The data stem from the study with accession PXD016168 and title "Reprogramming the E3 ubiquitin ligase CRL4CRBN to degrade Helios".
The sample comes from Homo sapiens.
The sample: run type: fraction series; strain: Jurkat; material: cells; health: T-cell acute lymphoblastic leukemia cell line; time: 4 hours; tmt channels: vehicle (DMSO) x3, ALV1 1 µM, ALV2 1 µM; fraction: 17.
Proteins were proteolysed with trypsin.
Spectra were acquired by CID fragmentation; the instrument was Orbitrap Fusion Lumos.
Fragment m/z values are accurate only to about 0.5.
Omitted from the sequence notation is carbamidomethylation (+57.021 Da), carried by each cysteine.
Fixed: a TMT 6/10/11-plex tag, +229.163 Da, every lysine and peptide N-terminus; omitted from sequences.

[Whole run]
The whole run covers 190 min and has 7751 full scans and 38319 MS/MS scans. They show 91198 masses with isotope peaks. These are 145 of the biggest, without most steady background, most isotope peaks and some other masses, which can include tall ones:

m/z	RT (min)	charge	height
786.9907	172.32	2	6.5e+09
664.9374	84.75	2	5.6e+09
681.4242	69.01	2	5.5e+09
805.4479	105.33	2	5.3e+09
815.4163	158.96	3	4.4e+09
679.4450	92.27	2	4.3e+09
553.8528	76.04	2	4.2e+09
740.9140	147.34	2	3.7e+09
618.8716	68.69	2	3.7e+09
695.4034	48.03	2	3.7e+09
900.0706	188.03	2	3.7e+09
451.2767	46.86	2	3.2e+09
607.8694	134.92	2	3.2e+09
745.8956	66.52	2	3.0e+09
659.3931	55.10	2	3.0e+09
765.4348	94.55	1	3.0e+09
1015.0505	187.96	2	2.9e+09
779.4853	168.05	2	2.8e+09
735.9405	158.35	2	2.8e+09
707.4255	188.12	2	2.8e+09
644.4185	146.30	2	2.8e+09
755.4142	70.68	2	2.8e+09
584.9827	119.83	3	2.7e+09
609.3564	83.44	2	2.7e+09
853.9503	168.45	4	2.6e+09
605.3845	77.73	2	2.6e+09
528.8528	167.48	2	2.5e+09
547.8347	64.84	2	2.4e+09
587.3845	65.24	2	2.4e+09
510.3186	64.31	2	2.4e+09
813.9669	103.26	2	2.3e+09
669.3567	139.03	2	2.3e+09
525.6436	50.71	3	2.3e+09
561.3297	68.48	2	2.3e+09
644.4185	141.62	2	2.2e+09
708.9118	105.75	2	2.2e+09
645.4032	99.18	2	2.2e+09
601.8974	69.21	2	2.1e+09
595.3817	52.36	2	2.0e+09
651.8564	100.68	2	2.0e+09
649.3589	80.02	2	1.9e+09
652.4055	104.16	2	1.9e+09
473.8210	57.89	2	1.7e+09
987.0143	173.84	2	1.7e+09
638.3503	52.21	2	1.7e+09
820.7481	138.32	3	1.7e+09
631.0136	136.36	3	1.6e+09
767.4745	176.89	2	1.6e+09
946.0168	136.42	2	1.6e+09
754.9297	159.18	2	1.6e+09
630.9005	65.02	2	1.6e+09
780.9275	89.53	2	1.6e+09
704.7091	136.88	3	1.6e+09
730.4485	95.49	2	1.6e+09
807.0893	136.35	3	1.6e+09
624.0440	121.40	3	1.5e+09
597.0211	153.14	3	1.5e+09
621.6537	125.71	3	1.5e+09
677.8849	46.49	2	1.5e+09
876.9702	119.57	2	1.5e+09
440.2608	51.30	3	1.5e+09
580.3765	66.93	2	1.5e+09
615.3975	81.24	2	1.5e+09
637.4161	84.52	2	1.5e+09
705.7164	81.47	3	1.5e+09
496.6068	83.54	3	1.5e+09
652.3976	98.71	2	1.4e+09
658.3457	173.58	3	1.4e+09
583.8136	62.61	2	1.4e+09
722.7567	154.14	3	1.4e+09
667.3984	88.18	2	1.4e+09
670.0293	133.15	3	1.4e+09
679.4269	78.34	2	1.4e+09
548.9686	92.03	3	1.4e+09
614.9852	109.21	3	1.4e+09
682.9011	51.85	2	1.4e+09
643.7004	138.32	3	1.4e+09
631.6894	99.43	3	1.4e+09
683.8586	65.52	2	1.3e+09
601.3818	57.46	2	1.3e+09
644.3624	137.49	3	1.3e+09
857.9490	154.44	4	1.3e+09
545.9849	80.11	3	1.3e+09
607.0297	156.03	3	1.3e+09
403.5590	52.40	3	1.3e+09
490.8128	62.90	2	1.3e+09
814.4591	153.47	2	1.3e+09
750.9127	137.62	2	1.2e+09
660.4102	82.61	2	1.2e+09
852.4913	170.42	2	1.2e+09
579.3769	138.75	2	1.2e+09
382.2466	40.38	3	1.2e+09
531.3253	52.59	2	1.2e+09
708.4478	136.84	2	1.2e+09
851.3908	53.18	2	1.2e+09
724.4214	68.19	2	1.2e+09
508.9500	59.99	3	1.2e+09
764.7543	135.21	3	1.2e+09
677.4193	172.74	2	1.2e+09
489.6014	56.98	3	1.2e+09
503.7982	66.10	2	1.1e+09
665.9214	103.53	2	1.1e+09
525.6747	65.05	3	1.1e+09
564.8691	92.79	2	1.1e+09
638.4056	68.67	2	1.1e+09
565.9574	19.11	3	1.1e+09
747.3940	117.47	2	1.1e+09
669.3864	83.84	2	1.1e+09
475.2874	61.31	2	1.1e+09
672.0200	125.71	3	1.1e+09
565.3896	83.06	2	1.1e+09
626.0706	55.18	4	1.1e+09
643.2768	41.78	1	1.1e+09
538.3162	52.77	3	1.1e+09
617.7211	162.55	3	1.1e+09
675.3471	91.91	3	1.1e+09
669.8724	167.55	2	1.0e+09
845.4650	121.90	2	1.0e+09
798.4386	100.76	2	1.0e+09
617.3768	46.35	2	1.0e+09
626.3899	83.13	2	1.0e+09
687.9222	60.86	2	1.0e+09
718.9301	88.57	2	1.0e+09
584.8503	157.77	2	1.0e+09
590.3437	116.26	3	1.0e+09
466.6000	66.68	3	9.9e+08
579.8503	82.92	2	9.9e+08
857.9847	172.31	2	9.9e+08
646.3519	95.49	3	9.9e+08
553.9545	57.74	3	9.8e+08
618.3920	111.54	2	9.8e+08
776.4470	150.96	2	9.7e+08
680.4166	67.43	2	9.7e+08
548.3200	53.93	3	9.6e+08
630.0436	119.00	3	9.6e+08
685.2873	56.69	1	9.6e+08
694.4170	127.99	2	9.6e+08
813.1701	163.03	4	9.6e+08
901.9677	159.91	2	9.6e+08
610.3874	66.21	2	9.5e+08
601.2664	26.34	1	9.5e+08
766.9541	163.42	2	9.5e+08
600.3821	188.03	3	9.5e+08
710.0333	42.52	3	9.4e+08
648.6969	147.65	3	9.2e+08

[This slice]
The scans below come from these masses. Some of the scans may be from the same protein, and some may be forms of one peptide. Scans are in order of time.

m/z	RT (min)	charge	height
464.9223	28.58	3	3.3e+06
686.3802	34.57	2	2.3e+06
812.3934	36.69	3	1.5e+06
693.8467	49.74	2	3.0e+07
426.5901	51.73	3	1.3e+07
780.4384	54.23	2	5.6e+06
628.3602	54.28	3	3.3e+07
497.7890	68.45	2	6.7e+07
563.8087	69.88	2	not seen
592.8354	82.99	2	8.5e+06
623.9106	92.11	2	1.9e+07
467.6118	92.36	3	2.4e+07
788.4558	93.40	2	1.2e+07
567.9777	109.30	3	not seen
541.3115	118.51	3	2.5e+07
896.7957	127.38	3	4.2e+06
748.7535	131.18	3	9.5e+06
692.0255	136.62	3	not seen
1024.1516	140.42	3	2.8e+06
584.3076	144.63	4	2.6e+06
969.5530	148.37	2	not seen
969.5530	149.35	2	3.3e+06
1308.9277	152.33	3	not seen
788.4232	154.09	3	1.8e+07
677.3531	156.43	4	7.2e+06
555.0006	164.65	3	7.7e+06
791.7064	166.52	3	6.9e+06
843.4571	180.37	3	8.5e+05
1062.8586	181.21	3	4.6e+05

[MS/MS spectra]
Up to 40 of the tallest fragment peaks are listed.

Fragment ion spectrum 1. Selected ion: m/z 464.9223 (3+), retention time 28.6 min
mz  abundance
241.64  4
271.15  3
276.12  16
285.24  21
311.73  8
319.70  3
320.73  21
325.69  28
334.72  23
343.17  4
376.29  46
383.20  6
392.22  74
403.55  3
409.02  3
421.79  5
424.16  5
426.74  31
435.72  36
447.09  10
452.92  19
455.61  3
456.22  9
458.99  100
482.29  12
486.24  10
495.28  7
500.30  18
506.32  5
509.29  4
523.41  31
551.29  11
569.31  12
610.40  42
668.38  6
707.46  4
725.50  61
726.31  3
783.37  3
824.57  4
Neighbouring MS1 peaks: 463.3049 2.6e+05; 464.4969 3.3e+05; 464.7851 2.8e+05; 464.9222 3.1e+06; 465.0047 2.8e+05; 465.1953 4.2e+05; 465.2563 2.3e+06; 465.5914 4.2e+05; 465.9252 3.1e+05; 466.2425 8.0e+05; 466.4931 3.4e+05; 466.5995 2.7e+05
Interpretation: DHSVDSFK
Match probability: 99%
Ion assignments: y(1) = 376.29, y(2) = 523.41, y(3) = 610.40, y(4) = 725.50, y(5) = 824.57, y(6) 2+ = 456.22, b(2) = 482.29, b(2) 2+ = 241.64, b(3) = 569.31, b(3) 2+ = 285.24, b(4) = 668.38, b(4) 2+ = 334.72, b(5) = 783.37, b(5) 2+ = 392.22, b(6) 2+ = 435.72, b(7) 2+ = 509.29, y(2)-NH3 = 506.32, y(4)-H2O = 707.46, b(3)-H2O = 551.29, b(4)-H2O 2+ = 325.69, b(5)-H2O 2+ = 383.20, b(6)-H2O 2+ = 426.74, b(7)-H2O 2+ = 500.30, p-H2O 3+ = 458.99, y(4) iso1 = 726.31

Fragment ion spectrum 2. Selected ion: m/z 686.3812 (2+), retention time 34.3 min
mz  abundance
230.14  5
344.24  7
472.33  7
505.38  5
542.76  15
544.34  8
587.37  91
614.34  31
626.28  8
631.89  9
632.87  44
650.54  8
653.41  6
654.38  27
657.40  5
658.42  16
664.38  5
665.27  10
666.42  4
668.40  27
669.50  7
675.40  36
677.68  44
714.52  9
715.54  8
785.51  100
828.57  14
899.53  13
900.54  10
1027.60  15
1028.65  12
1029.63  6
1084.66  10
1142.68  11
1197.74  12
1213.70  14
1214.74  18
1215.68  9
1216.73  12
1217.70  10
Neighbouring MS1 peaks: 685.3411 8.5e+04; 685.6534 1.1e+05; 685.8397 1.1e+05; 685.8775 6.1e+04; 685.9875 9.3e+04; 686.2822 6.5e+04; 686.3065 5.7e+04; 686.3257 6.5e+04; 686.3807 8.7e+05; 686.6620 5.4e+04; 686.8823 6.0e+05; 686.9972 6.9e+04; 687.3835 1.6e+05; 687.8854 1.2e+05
Interpretation: NQDAGLAQGLR
Match probability: 99%
Ion assignments: y(5) = 544.34, y(6) = 657.40, y(7) = 714.52, y(8) = 785.51, y(9) = 900.54, y(10) = 1028.65, b(1) = 344.24, b(2) = 472.33, b(3) = 587.37, b(4) = 658.42, b(6) = 828.57, b(7) = 899.53, b(8) = 1027.60, b(9) = 1084.66, b(10) = 1197.74, p-H2O 2+ = 677.68, y(10) iso1 = 1029.63

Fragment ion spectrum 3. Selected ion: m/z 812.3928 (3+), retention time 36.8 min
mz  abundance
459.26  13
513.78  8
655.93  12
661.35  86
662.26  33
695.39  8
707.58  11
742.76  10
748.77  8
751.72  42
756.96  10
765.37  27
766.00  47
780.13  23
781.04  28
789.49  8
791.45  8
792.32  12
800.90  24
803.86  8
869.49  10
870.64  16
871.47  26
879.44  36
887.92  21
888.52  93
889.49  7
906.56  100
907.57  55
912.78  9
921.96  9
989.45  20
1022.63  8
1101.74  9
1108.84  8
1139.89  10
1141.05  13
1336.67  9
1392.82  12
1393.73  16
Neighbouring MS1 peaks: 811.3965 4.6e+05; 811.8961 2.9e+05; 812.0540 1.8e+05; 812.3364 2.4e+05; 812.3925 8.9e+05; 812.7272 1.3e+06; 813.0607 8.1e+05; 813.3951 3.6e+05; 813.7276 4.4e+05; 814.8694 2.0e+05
Interpretation: NDSDPTYGQQGHPNTW(diox)K
Match probability: 40%
Ion assignments: y(3) = 695.39, y(5) = 906.56, y(10) 2+ = 707.58, y(13) 2+ = 887.92, y(15) 2+ = 989.45, b(2) = 459.26, b(4) = 661.35, b(7) = 1022.63, b(11) = 1392.82, b(12) 2+ = 765.37, y(4)-H2O = 791.45, y(11)-H2O 2+ = 780.13, b(4) iso1 = 662.26, y(5) iso1 = 907.57

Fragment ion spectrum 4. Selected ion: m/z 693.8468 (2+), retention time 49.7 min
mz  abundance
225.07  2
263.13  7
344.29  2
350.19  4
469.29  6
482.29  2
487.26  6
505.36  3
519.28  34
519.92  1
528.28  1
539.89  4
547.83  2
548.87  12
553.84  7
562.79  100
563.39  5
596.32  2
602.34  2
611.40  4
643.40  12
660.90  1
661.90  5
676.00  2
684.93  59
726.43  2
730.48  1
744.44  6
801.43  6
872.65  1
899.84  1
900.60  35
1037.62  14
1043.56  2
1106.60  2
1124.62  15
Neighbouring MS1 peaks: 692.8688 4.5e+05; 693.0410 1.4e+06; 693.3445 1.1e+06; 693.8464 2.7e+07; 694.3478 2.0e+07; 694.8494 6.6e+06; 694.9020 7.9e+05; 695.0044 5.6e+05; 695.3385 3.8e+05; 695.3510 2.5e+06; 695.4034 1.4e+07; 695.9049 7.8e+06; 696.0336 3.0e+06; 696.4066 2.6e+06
Interpretation: NPSDSAVHSPF
Match probability: 99%
Ion assignments: y(2) = 263.13, y(3) = 350.19, y(4) = 487.26, y(7) = 744.44, y(10) = 1043.56, b(1) = 344.29, b(4) = 643.40, b(5) = 730.48, b(6) = 801.43, b(7) = 900.60, b(8) = 1037.62, b(8) 2+ = 519.28, b(9) = 1124.62, b(9) 2+ = 562.79, b(10) 2+ = 611.40, y(4)-H2O = 469.29, y(7)-H2O = 726.43, b(9)-H2O = 1106.60, p-H2O 2+ = 684.93

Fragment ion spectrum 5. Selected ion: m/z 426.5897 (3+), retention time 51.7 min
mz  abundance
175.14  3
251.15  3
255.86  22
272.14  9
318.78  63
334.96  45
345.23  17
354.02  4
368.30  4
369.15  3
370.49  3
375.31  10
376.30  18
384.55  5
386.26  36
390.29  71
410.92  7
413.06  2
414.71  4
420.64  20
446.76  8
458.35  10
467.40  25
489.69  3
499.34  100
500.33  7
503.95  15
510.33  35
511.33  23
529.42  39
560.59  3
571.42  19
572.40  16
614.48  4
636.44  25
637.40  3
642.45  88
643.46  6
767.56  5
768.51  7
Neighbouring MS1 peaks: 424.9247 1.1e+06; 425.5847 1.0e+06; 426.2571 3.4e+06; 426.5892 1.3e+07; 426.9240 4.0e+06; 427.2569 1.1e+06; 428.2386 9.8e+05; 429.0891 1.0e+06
Interpretation: DIALHLNPR
Match probability: 90%
Alternative assignments: DIALHINPR (confidence 10%)
Ion assignments, taking the likeliest candidate: y(1) = 175.14, y(2) = 272.14, y(3) = 386.26, y(4) = 499.34, y(5) = 636.44, y(5) 2+ = 318.78, y(6) 2+ = 375.31, y(7) 2+ = 410.92, y(8) 2+ = 467.40, b(1) = 345.23, b(2) = 458.35, b(3) = 529.42, b(4) = 642.45, b(5) 2+ = 390.29, b(6) 2+ = 446.76, b(7) 2+ = 503.95, y(3)-H2O = 368.30, p-H2O 3+ = 420.64, y(4) iso1 = 500.33, y(5) iso1 = 637.40, b(4) iso1 = 643.46

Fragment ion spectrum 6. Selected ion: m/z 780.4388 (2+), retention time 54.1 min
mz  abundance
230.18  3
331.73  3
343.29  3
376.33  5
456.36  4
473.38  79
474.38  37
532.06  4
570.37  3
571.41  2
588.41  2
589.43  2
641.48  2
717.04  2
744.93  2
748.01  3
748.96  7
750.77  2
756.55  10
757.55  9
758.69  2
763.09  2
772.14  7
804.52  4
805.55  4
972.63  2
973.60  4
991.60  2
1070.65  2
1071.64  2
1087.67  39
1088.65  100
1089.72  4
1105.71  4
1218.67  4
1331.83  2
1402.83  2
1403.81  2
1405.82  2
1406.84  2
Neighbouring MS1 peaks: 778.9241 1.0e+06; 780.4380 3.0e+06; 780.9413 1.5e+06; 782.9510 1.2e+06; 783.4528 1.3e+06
Interpretation: IINADSEDPK
Match probability: 99%
Ion assignments: y(1) = 376.33, y(2) = 473.38, y(3) = 588.41, y(5) = 804.52, b(1) = 343.29, b(4) = 641.48, b(5) = 756.55, b(8) = 1087.67, y(7)-NH3 = 973.60

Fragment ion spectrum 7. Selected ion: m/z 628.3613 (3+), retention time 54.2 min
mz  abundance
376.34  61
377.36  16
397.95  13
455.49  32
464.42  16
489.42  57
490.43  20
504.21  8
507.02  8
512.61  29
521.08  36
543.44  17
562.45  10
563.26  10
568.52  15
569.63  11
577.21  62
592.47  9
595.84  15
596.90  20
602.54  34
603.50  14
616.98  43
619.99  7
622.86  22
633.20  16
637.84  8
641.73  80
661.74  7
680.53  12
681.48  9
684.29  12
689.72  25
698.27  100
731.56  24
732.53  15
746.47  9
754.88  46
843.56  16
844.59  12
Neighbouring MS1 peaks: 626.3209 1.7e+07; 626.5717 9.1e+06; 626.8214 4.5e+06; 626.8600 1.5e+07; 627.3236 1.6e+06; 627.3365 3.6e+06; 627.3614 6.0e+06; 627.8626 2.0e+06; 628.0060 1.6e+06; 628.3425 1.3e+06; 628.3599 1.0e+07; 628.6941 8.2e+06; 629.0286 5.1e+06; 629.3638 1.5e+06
Interpretation: TVIHNDNEELIK
Match probability: 99%
Ion assignments: y(1) = 376.34, y(2) = 489.42, y(3) = 602.54, y(4) = 731.56, b(3) = 543.44, b(4) = 680.53, b(5) 2+ = 397.95, b(6) 2+ = 455.49, b(8) 2+ = 577.21, b(9) 2+ = 641.73, b(10) 2+ = 698.27, b(11) 2+ = 754.88, y(5)-NH3 = 843.56, y(9)-H2O 2+ = 661.74, y(1) iso1 = 377.36, y(2) iso1 = 490.43, y(3) iso1 = 603.50

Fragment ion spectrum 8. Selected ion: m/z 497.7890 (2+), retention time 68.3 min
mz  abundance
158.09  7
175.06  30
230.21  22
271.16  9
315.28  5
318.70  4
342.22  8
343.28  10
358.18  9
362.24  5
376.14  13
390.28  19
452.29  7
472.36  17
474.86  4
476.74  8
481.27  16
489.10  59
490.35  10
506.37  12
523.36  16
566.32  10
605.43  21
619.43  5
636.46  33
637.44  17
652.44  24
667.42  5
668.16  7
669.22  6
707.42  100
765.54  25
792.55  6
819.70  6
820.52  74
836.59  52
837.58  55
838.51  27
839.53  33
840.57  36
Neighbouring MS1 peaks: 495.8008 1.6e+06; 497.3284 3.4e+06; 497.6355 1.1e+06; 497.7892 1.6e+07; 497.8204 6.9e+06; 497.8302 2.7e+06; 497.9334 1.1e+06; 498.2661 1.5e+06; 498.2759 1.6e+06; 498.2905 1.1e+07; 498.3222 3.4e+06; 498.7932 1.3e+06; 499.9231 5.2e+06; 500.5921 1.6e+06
Interpretation: AGMFAIR
Match probability: 98%
Ion assignments: y(1) = 175.06, y(4) = 506.37, y(5) = 637.44, b(2) = 358.18, b(4) = 636.46, b(5) = 707.42, b(6) = 820.52, y(1)-NH3 = 158.09, y(2)-NH3 = 271.16, y(3)-NH3 = 342.22, a(6) = 792.55, p-H2O 2+ = 489.10

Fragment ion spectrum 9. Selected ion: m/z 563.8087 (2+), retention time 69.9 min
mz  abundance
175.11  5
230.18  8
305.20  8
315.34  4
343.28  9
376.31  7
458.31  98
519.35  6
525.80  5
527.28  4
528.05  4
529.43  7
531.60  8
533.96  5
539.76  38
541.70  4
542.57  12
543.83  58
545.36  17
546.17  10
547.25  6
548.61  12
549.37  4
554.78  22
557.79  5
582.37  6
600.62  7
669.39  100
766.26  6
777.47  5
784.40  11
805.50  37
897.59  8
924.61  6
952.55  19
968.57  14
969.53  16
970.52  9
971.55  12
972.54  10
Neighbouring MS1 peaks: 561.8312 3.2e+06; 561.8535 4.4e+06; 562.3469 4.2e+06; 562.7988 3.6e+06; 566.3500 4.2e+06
Interpretation: LDSPYFR
Match probability: 95%
Ion assignments: y(1) = 175.11, y(4) = 582.37, y(5) = 669.39, y(6) = 784.40, b(1) = 343.28, b(2) = 458.31, b(3) = 545.36, b(5) = 805.50, b(6) = 952.55, y(2)-NH3 = 305.20, b(3)-H2O = 527.28, a(1) = 315.34, a(5) = 777.47, a(6) = 924.61, p-H2O 2+ = 554.78

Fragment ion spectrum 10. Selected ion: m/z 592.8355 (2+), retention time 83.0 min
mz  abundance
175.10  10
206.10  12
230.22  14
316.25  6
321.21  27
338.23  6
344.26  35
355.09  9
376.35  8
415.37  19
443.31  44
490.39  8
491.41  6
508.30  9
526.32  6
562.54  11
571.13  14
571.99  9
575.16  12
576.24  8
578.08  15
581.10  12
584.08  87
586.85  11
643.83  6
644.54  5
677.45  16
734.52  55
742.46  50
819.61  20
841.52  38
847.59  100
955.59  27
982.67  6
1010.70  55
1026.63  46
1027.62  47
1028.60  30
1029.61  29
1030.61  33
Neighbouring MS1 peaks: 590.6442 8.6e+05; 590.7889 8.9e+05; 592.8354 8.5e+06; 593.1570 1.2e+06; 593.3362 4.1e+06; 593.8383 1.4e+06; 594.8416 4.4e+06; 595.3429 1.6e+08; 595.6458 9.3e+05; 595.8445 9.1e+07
Interpretation: NVFSGIYR
Match probability: 99%
Ion assignments: y(1) = 175.10, y(2) = 338.23, y(4) = 508.30, y(6) = 742.46, y(7) = 841.52, b(1) = 344.26, b(2) = 443.31, b(4) = 677.45, b(5) = 734.52, b(6) = 847.59, b(7) = 1010.70, y(2)-NH3 = 321.21, y(4)-H2O = 490.39, a(1) = 316.25, a(2) = 415.37, a(3) = 562.54, a(7) = 982.67, p-H2O 2+ = 584.08

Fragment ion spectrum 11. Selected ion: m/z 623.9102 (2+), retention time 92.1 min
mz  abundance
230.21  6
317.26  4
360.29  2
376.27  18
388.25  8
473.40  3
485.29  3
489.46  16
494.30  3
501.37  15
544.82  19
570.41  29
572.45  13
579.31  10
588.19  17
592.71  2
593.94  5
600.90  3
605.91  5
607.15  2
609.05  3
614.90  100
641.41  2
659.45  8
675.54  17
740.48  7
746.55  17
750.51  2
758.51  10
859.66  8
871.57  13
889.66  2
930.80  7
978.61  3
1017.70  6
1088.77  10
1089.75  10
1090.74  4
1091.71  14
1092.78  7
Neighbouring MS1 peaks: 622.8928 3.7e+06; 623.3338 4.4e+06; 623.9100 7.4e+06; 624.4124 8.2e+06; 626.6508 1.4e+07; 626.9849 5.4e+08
Interpretation: SALASVIK
Match probability: 99%
Ion assignments: y(1) = 376.27, y(2) = 489.46, y(4) = 675.54, y(5) = 746.55, y(6) = 859.66, y(7) = 930.80, b(1) = 317.26, b(2) = 388.25, b(3) = 501.37, b(4) = 572.45, b(5) = 659.45, b(6) = 758.51, b(7) = 871.57, y(3)-H2O = 570.41, b(5)-H2O = 641.41, b(6)-H2O = 740.48, a(2) = 360.29, a(3) = 473.40, p-H2O 2+ = 614.90

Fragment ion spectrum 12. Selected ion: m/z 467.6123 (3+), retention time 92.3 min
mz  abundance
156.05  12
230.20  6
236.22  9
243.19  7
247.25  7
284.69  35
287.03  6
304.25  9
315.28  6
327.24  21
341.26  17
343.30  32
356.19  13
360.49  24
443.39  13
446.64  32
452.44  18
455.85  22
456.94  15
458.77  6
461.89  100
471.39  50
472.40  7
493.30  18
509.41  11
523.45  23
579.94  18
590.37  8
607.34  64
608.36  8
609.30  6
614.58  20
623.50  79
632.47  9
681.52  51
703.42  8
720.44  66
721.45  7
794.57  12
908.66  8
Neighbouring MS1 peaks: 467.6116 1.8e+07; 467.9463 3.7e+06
Interpretation: LQPLLNHLSH
Match probability: 99%
Ion assignments: y(1) = 156.05, y(2) = 243.19, y(3) = 356.19, y(4) = 493.30, y(4) 2+ = 247.25, y(5) = 607.34, y(5) 2+ = 304.25, y(6) = 720.44, b(1) = 343.30, b(2) = 471.39, b(2) 2+ = 236.22, b(3) 2+ = 284.69, b(4) = 681.52, b(4) 2+ = 341.26, b(5) = 794.57, b(6) = 908.66, b(7) 2+ = 523.45, b(8) 2+ = 579.94, b(9) 2+ = 623.50, y(5)-NH3 = 590.37, y(6)-NH3 = 703.42, b(9)-H2O 2+ = 614.58, a(1) = 315.28, a(2) = 443.39, p-H2O 3+ = 461.89, b(2) iso1 = 472.40, y(5) iso1 = 608.36, y(6) iso1 = 721.45

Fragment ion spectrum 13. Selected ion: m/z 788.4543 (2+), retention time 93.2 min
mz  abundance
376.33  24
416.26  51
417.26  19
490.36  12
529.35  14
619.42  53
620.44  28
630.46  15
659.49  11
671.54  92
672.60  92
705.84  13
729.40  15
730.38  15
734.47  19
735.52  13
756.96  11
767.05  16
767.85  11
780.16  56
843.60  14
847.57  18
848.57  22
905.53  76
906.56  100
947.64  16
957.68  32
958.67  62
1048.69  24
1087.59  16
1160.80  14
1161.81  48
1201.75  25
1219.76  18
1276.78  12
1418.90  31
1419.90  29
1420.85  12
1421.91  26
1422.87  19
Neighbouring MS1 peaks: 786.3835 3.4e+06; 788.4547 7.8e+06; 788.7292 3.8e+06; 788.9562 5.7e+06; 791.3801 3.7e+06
Interpretation: ADLTVLDENK
Match probability: 99%
Ion assignments: y(1) = 376.33, y(2) = 490.36, y(3) = 619.42, y(4) = 734.47, y(5) = 847.57, y(8) = 1160.80, b(2) = 416.26, b(3) = 529.35, b(4) = 630.46, b(5) = 729.40, b(7) = 957.68, b(2) iso1 = 417.26, y(3) iso1 = 620.44

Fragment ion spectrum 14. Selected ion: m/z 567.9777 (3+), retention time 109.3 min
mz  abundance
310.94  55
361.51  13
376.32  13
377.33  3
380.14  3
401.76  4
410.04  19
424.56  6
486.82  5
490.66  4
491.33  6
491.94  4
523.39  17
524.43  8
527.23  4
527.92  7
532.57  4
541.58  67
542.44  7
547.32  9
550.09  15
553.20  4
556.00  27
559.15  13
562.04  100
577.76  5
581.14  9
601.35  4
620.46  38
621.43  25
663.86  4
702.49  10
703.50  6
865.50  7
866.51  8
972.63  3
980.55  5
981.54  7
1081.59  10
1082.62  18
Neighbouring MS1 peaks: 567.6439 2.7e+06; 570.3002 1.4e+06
Interpretation: EEITYDTPFK at M+1
Match probability: 99%
Ion assignments: y(1) = 376.32, y(2) = 523.39, y(3) = 620.46, y(3) 2+ = 310.94, y(4) 2+ = 361.51, b(3) = 601.35, b(4) = 702.49, b(5) = 865.50, b(6) = 980.55, b(7) = 1081.59, b(7) 2+ = 541.58, y(6)-H2O = 981.54, y(7)-H2O = 1082.62, b(8)-H2O 2+ = 581.14, p-H2O 3+ = 562.04, y(1) iso1 = 377.33

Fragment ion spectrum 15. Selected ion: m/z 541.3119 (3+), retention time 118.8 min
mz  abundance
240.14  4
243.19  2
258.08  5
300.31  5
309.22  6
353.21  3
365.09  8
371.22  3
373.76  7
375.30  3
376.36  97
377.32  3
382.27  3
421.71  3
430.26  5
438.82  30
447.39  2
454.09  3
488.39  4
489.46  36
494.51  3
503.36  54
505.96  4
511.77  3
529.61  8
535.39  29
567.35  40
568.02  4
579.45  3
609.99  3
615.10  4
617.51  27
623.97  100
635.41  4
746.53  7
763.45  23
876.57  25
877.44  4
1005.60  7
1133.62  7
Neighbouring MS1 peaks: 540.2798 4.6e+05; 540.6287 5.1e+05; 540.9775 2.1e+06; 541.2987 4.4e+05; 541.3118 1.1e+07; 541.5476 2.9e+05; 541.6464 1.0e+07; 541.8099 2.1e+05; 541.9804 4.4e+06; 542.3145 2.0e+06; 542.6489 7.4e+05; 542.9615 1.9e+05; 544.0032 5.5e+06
Interpretation: EFEQIEQLK
Match probability: 99%
Ion assignments: y(1) = 376.36, y(2) = 489.46, y(3) = 617.51, y(4) = 746.53, b(3) = 635.41, b(4) = 763.45, b(4) 2+ = 382.27, b(5) = 876.57, b(5) 2+ = 438.82, b(6) = 1005.60, b(6) 2+ = 503.36, b(7) = 1133.62, b(7) 2+ = 567.35, b(8) 2+ = 623.97, b(2)-H2O = 488.39, b(8)-H2O 2+ = 615.10, p-H2O 3+ = 535.39, y(1) iso1 = 377.32, b(5) iso1 = 877.44

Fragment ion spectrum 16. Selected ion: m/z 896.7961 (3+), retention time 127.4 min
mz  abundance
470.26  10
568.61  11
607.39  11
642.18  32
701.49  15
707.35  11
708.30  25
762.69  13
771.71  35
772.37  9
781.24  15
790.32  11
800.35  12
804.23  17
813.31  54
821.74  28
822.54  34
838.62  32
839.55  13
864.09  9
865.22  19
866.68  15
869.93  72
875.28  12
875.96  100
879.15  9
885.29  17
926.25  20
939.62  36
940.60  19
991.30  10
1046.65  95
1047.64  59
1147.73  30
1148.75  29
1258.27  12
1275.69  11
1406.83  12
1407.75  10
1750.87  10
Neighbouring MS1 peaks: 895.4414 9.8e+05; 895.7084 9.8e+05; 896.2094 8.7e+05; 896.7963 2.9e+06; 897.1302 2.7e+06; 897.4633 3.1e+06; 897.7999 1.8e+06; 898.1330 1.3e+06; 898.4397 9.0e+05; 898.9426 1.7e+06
Interpretation: EQTLHTPVM(ox)MQTPQLTSTIMR
Match probability: 90%
Alternative assignments: EQTLHTPVMM(ox)QTPQLTSTIMR (confidence 10%)
Ion assignments, taking the likeliest candidate: y(5) = 607.39, y(9) = 1046.65, y(10) = 1147.73, y(11) = 1275.69, y(12) = 1406.83, y(16) 2+ = 926.25, b(4) = 701.49, b(5) = 838.62, b(6) = 939.62, b(8) 2+ = 568.61, b(9) 2+ = 642.18, b(10) 2+ = 707.35, b(11) 2+ = 771.71, b(15) 2+ = 991.30, y(15)-H2O 2+ = 866.68, b(11)-H2O 2+ = 762.69, b(6) 2+ or b(2)-NH3 = 470.26, y(7) or b(12) 2+ = 821.74, b(5) iso1 = 839.55, b(6) iso1 = 940.60, y(9) iso1 = 1047.64, y(12) iso1 = 1407.75

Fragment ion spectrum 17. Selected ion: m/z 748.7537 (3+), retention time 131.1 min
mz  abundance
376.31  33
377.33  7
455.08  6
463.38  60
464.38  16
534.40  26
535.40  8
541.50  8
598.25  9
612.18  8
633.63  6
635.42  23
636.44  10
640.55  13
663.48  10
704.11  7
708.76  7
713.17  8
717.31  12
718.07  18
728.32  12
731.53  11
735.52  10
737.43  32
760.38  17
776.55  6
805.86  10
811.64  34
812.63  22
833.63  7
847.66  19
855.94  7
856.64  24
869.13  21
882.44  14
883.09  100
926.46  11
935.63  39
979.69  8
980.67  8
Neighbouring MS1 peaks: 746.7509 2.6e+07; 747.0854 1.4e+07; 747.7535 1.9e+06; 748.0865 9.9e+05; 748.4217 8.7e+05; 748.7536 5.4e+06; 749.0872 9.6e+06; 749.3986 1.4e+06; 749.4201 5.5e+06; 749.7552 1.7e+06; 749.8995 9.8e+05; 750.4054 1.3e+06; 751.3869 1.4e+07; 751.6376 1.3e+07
Interpretation: VIVVGNPANTNCLT(fo)ASK
Match probability: 60%
Alternative assignments: VIVVGNPANT(fo)NCLTASK (confidence 25%)
Ion assignments, taking the likeliest candidate: y(1) = 376.31, y(2) = 463.38, y(3) = 534.40, y(4) = 663.48, y(5) = 776.55, y(9) 2+ = 633.63, y(11) 2+ = 717.31, b(3) = 541.50, b(4) = 640.55, b(6) = 811.64, b(8) = 979.69, b(10) 2+ = 598.25, b(14) 2+ = 855.94, y(1) iso1 = 377.33, y(2) iso1 = 464.38, y(3) iso1 = 535.40, b(6) iso1 = 812.63

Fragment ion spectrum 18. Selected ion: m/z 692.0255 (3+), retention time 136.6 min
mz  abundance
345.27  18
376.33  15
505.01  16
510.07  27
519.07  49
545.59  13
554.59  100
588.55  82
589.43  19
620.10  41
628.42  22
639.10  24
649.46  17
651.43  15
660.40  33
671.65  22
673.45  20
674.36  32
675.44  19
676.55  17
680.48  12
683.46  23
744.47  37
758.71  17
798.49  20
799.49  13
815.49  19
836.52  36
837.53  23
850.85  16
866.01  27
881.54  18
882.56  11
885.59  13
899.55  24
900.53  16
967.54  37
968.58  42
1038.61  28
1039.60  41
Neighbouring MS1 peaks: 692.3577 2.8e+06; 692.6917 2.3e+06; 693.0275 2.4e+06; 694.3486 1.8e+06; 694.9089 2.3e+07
Interpretation: N(deam)NEPLTHAMYNLASLR
Match probability: 50%
Alternative assignments: NN(deam)EPLTHAMYNLASLR (confidence 40%)
Ion assignments, taking the likeliest candidate: y(6) = 673.45, y(7) = 836.52, y(8) = 967.54, y(9) = 1038.61, y(10) 2+ = 588.55, y(11) 2+ = 639.10, b(1) = 345.27, b(5) = 798.49, b(6) = 899.55, b(7) 2+ = 519.07, b(8) 2+ = 554.59, b(9) 2+ = 620.10, b(11) 2+ = 758.71, b(6)-H2O = 881.54, b(8)-H2O 2+ = 545.59, b(5) iso1 = 799.49, y(7) iso1 = 837.53, b(6)-H2O iso1 = 882.56, b(6) iso1 = 900.53

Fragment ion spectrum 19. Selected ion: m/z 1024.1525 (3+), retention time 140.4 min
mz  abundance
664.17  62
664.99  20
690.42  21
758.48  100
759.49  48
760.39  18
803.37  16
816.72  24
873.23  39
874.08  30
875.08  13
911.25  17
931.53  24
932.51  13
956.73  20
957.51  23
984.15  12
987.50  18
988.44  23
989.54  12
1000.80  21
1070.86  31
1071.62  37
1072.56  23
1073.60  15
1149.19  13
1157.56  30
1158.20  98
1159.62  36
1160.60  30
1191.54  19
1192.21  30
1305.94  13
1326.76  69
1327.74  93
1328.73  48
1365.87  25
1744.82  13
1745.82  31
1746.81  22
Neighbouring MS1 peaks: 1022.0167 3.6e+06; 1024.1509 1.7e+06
Interpretation: APSDSAPGCSPCTGGLPANIQLDIDGDR
Match probability: 90%
Ion assignments: y(6) = 690.42, y(7) = 803.37, y(8) = 931.53, y(12) = 1326.76, y(12) 2+ = 664.17, y(18) 2+ = 956.73, b(6) = 758.48, b(10) = 1159.62, b(15) 2+ = 816.72, b(16) = 1744.82, b(16) 2+ = 873.23, b(20) 2+ = 1070.86, b(22) 2+ = 1191.54, b(6) iso1 = 759.49, y(8) iso1 = 932.51, b(10) iso1 = 1160.60

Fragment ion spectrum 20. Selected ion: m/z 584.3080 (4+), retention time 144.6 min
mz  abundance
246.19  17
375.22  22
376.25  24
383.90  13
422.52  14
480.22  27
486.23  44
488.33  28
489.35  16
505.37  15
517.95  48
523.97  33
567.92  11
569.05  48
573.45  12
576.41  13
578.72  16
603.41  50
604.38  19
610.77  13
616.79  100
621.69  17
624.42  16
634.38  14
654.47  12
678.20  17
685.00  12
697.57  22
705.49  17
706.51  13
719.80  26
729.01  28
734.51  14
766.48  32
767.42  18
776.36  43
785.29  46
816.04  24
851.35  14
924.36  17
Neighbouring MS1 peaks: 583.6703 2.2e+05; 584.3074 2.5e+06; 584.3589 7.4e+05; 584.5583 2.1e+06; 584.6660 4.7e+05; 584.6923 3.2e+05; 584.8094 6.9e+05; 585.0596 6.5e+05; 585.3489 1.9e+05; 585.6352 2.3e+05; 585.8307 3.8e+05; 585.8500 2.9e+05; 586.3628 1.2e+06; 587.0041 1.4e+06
Interpretation: EGAFAYVHHLTLYDLEAR
Match probability: 99%
Ion assignments: y(2) = 246.19, y(3) = 375.22, y(4) = 488.33, y(5) = 603.41, y(6) = 766.48, y(6) 2+ = 383.90, y(14) 3+ = 567.92, b(4) = 634.38, b(5) = 705.49, b(9) 2+ = 621.69, b(10) 2+ = 678.20, b(11) 3+ = 486.23, b(12) 2+ = 785.29, b(12) 3+ = 523.97, y(15) 3+ or b(14) 3+ = 616.79, b(14) 2+ or y(15) 2+ = 924.36, y(5) iso1 = 604.38, y(6) iso1 = 767.42

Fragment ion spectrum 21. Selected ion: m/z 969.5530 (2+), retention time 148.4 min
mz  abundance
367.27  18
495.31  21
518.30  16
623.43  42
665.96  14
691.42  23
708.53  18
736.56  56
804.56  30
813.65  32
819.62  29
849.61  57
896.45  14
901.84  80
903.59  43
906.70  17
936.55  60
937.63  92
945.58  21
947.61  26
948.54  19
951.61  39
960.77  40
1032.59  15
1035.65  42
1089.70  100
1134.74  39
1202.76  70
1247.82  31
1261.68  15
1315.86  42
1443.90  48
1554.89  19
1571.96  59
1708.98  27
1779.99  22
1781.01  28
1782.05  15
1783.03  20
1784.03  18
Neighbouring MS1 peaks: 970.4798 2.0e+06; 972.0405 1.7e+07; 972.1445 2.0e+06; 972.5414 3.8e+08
Interpretation: HQQLLGEVLTQLSSR
Match probability: 99%
Ion assignments: y(6) = 691.42, y(7) = 804.56, y(8) = 903.59, y(9) = 1032.59, y(10) = 1089.70, y(11) = 1202.76, y(12) = 1315.86, y(13) = 1443.90, y(14) = 1571.96, b(1) = 367.27, b(2) = 495.31, b(3) = 623.43, b(4) = 736.56, b(5) = 849.61, b(6) = 906.70, b(7) = 1035.65, b(7) 2+ = 518.30, b(8) = 1134.74, b(9) = 1247.82, y(14)-NH3 = 1554.89, b(10)-H2O 2+ = 665.96, a(4) = 708.53, p-H2O 2+ = 960.77

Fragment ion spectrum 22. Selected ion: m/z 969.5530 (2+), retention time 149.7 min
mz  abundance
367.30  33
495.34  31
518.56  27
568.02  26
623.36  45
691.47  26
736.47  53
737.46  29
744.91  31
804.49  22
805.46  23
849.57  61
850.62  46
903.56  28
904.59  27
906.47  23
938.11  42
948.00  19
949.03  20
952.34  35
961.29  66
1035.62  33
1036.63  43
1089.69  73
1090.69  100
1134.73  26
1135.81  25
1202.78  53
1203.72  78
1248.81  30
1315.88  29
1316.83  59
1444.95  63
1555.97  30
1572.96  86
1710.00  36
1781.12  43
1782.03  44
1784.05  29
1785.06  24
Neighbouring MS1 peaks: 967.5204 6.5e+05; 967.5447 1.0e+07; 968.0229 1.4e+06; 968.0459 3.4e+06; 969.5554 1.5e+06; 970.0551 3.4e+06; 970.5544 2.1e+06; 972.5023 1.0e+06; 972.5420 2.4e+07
The same precursor as scan 21. Shared peaks include that scan's b(7) 2+, b(8), y(6), y(7), y(8), y(10), y(11) and y(12).
Interpretation: HQQLLGEVLTQLSSR
Match probability: 99%
Ion assignments: y(6) = 691.47, y(7) = 804.49, y(8) = 903.56, y(10) = 1089.69, y(11) = 1202.78, y(12) = 1315.88, b(1) = 367.30, b(2) = 495.34, b(3) = 623.36, b(4) = 736.47, b(5) = 849.57, b(6) = 906.47, b(7) = 1035.62, b(7) 2+ = 518.56, b(8) = 1134.73, b(8) 2+ = 568.02, b(12)-NH3 = 1572.96, b(4) iso1 = 737.46

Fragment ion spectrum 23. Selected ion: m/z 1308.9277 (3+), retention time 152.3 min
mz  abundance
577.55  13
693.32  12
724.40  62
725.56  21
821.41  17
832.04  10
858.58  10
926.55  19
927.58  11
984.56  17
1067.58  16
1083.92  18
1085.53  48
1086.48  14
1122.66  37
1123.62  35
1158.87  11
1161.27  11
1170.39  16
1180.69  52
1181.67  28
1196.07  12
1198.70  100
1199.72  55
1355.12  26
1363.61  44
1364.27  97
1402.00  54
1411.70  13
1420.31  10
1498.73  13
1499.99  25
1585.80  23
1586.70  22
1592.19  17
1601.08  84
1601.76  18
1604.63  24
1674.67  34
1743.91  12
Interpretation: DNSFQYTIPHDDSLSGSSSASSCEPVSDFPASFR at M+1
Match probability: 90%
Ion assignments: y(5) = 577.55, y(6) = 724.40, y(8) = 926.55, y(10) = 1122.66, y(12) = 1411.70, y(13) = 1498.73, y(14) = 1585.80, y(16) = 1743.91, y(26) 2+ = 1363.61, y(27) 2+ = 1420.31, b(4) = 693.32, b(5) = 821.41, b(6) = 984.56, b(7) = 1085.53, b(8) = 1198.70, b(12) 2+ = 832.04, b(20) 2+ = 1170.39, b(24) 2+ = 1402.00, b(26) 2+ = 1499.99, b(28) 2+ = 1601.08, b(29) 2+ = 1674.67, b(7)-H2O = 1067.58, b(8)-H2O = 1180.69, b(20)-H2O 2+ = 1161.27, y(6) iso1 = 725.56, y(8) iso1 = 927.58, b(7) iso1 = 1086.48, b(8) iso1 = 1199.72, y(14) iso1 = 1586.70

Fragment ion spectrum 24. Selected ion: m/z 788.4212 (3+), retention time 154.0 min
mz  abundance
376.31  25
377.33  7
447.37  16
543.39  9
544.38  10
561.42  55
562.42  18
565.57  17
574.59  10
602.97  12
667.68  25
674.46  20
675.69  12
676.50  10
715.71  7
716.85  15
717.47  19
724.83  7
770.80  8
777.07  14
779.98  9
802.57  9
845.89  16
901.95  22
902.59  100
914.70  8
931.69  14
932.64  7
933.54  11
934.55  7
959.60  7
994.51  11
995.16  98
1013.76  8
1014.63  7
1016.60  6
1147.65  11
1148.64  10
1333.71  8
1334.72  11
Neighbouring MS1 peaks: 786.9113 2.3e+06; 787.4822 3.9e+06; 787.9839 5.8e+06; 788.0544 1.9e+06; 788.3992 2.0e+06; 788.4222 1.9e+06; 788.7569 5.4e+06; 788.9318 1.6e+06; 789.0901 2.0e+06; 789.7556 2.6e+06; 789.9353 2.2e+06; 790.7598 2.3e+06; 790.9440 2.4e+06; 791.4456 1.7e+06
Interpretation: EELNSMTLGEVEQLNAK
Match probability: 99%
Ion assignments: y(1) = 376.31, y(2) = 447.37, y(3) = 561.42, y(4) = 674.46, y(5) = 802.57, y(6) = 931.69, b(6) = 933.54, b(8) = 1147.65, b(8) 2+ = 574.59, b(9) 2+ = 602.97, b(10) = 1333.71, b(10) 2+ = 667.68, b(11) 2+ = 716.85, b(13) 2+ = 845.89, b(14) 2+ = 901.95, b(16) 2+ = 994.51, y(3)-H2O = 543.39, y(3)-NH3 = 544.38, y(6)-NH3 = 914.70, b(7)-H2O = 1016.60, b(8)-H2O 2+ = 565.57, y(1) iso1 = 377.33, y(3) iso1 = 562.42, y(6) iso1 = 932.64, b(6) iso1 = 934.55

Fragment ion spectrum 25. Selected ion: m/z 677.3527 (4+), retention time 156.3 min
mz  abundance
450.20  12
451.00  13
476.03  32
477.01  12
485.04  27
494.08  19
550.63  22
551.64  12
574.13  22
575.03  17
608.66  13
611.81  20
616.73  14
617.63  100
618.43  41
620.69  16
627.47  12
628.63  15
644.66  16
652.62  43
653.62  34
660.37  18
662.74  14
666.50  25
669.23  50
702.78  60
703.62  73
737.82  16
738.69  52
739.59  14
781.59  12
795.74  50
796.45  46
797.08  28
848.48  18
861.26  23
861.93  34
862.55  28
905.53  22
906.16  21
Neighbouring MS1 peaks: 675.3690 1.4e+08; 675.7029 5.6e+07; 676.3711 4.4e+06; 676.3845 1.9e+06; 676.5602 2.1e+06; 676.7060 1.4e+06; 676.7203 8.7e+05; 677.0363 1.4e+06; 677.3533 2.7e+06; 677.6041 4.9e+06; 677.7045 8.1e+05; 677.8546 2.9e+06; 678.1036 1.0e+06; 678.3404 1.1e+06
Interpretation: HFIGNTSMDAGLSFIMANHGK
Match probability: 90%
Ion assignments: y(9) 2+ = 617.63, y(11) 2+ = 702.78, y(13) 2+ = 795.74, y(14) 2+ = 861.26, b(3) = 627.47, b(10) 2+ = 652.62, y(12) 2+ or b(12) 2+ = 737.82

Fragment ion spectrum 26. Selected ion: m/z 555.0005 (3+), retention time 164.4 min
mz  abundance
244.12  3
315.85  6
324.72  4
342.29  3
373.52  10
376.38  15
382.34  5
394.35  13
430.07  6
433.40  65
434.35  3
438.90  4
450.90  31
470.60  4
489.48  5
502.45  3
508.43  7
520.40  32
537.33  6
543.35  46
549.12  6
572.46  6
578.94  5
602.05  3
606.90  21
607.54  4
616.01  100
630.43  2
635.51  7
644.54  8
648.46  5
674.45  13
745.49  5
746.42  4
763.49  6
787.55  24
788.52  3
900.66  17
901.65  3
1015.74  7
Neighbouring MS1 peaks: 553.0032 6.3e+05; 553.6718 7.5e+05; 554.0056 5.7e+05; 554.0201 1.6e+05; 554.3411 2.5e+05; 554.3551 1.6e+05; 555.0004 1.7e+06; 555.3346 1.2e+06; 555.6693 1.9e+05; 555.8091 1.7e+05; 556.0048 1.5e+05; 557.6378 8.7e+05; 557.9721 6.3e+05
Interpretation: VTLMLLDQSGK
Match probability: 99%
Ion assignments: y(1) = 376.38, y(2) = 433.40, y(3) = 520.40, y(4) = 648.46, y(4) 2+ = 324.72, y(5) = 763.49, y(5) 2+ = 382.34, y(6) 2+ = 438.90, b(3) = 543.35, b(4) = 674.45, b(5) = 787.55, b(5) 2+ = 394.35, b(6) = 900.66, b(6) 2+ = 450.90, b(7) = 1015.74, b(7) 2+ = 508.43, b(8) 2+ = 572.46, b(9) 2+ = 616.01, b(10) 2+ = 644.54, y(3)-H2O = 502.45, y(4)-H2O = 630.43, y(5)-H2O = 745.49, y(5)-H2O 2+ = 373.52, b(9)-H2O 2+ = 606.90, b(10)-H2O 2+ = 635.51, y(2) iso1 = 434.35, b(5) iso1 = 788.52, b(6) iso1 = 901.65

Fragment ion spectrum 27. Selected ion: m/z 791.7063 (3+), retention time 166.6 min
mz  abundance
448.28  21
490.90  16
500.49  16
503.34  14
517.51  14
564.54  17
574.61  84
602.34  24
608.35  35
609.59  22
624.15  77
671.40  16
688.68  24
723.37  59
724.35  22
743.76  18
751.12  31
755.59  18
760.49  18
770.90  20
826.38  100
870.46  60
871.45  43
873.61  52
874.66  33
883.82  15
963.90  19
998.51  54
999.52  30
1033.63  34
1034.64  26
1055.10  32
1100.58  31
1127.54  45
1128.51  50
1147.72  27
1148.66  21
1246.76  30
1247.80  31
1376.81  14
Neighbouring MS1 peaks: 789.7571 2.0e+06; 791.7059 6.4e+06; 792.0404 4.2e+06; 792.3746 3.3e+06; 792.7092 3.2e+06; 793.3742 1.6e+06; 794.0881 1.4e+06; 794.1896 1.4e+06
Interpretation: LCVGTLCGGVEQFDCCLR
Match probability: 99%
Ion assignments: y(3) = 448.28, y(4) = 608.35, y(5) = 723.37, y(6) = 870.46, y(7) = 998.51, y(8) = 1127.54, y(8) 2+ = 564.54, y(12) 2+ = 751.12, b(2) = 503.34, b(3) = 602.34, b(5) = 760.49, b(6) = 873.61, b(7) = 1033.63, b(7) 2+ = 517.51, b(9) = 1147.72, b(9) 2+ = 574.61, b(10) = 1246.76, b(10) 2+ = 624.15, b(11) 2+ = 688.68, b(13) 2+ = 826.38, b(14) 2+ = 883.82, b(15) 2+ = 963.90, y(5) iso1 = 724.35, y(6) iso1 = 871.45, b(6) iso1 = 874.66, y(7) iso1 = 999.52, b(7) iso1 = 1034.64, b(9) iso1 = 1148.66

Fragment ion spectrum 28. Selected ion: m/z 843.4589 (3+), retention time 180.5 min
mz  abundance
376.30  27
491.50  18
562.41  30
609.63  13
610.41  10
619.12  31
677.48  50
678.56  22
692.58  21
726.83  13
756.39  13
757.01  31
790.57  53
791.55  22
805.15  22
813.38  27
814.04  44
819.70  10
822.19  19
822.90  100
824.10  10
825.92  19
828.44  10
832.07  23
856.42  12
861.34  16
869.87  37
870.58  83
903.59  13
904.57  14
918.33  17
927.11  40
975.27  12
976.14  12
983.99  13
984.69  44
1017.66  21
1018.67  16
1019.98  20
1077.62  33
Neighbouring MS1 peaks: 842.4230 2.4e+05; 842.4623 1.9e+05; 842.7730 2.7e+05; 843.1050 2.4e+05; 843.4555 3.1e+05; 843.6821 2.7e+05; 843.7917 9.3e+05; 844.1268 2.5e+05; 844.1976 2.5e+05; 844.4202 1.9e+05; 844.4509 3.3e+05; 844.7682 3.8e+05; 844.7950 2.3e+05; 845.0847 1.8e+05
Interpretation: HLEIFHTEFQNLLDADK
Match probability: 99%
Ion assignments: y(1) = 376.30, y(2) = 491.50, y(3) = 562.41, y(4) = 677.48, y(5) = 790.57, y(6) = 903.59, y(7) = 1017.66, b(8) 2+ = 619.12, b(9) 2+ = 692.58, b(10) 2+ = 756.39, b(11) 2+ = 813.38, b(12) 2+ = 869.87, b(14) 2+ = 983.99, b(15) 2+ = 1019.98, b(14)-H2O 2+ = 975.27, y(4) iso1 = 678.56, y(5) iso1 = 791.55, y(7) iso1 = 1018.67

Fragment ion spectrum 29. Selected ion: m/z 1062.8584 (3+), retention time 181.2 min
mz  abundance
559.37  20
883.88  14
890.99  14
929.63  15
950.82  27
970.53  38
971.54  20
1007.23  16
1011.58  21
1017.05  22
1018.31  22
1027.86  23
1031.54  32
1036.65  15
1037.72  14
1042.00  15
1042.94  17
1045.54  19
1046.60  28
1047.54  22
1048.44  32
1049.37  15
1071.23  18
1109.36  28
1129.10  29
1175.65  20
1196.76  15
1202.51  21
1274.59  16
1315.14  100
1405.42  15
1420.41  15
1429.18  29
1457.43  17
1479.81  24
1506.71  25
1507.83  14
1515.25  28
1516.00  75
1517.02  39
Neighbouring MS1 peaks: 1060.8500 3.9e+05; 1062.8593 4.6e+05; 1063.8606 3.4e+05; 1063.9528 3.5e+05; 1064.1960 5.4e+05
Interpretation: TNNPQFDEVFYFEVTRPCSYSK
Match probability: 90%
Ion assignments: y(6) = 970.53, y(12) 2+ = 883.88, y(15) 2+ = 1071.23, y(17) 2+ = 1202.51, b(3) = 559.37, b(7) = 1046.60, b(8) = 1175.65, b(9) = 1274.59, b(16) 2+ = 1109.36, y(6) iso1 = 971.54, b(7) iso1 = 1047.54

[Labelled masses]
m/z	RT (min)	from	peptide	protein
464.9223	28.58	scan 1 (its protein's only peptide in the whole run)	DHSVDSFK	WASHC2A (rests on one peptide)
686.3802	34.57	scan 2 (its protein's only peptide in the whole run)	NQDAGLAQGLR	FKBPL (rests on one peptide)
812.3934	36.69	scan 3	NDSDPTYGQQGHPNTW(diox)K (only a guess)	LPP, if the peptide is right
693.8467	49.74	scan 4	NPSDSAVHSPF	UBAP2L
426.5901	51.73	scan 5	DIALHLNPR	LGALS8 (or a close relative)
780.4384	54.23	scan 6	IINADSEDPK	PSMC2
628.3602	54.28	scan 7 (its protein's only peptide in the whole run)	TVIHNDNEELIK	TAF1L (or a close relative) (rests on one peptide)
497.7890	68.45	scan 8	AGMFAIR	PSMC2 (or a close relative)
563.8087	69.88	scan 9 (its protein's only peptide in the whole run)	LDSPYFR	FBRSL1 (rests on one peptide)
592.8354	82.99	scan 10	NVFSGIYR	ATP2B4
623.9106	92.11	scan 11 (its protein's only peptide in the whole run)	SALASVIK	IFT81 (rests on one peptide)
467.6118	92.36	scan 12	LQPLLNHLSH	PRIM2
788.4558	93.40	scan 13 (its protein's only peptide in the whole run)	ADLTVLDENK	ANKRD52 (rests on one peptide)
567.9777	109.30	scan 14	EEITYDTPFK at M+1	LGALS8
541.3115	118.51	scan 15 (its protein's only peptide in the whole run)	EFEQIEQLK	EMB (rests on one peptide)
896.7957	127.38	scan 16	EQTLHTPVM(ox)MQTPQLTSTIMR (site uncertain)	STAG2
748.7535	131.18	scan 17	VIVVGNPANTNCLT(fo)ASK (site uncertain)	MDH1
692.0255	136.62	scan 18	N(deam)NEPLTHAMYNLASLR (site uncertain)	DHX30
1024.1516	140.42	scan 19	APSDSAPGCSPCTGGLPANIQLDIDGDR	RASA3
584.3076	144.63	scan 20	EGAFAYVHHLTLYDLEAR	SMCR8
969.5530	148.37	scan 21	HQQLLGEVLTQLSSR	CUL1
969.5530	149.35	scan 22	HQQLLGEVLTQLSSR	CUL1
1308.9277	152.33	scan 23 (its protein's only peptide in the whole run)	DNSFQYTIPHDDSLSGSSSASSCEPVSDFPASFR at M+1	ZNF512 (rests on one peptide)
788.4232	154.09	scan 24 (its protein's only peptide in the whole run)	EELNSMTLGEVEQLNAK	EURL (rests on one peptide)
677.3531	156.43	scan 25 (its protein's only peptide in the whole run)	HFIGNTSMDAGLSFIMANHGK	TRMT11 (rests on one peptide)
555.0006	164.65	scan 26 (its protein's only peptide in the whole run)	VTLMLLDQSGK	TRAF5 (rests on one peptide)
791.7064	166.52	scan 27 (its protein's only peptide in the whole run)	LCVGTLCGGVEQFDCCLR	IFT172 (rests on one peptide)
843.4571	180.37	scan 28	HLEIFHTEFQNLLDADK	CUL1
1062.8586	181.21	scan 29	TNNPQFDEVFYFEVTRPCSYSK	RASA3

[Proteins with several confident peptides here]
- Scans 5 and 14: 2 peptides of Galectin-8 (LGALS8, O00214). These scans cover residues 89-98 and 225-233 of its 317 residues. 1 of the peptides could also come from a close relative.
- Scans 6 and 8: 2 peptides of 26S proteasome regulatory subunit 7 (PSMC2, P35998). These scans cover residues 101-110 and 392-398 of its 433 residues. 1 of the peptides could also come from a close relative.
- Scans 19 and 29: 2 peptides of Ras GTPase-activating protein 3 (RASA3, Q14644). These scans cover residues 189-210 and 701-728 of its 834 residues.
- Scans 21, 22 and 28: 2 peptides of Cullin-1 (CUL1, Q13616). These scans cover residues 299-315 and 727-741 of its 776 residues.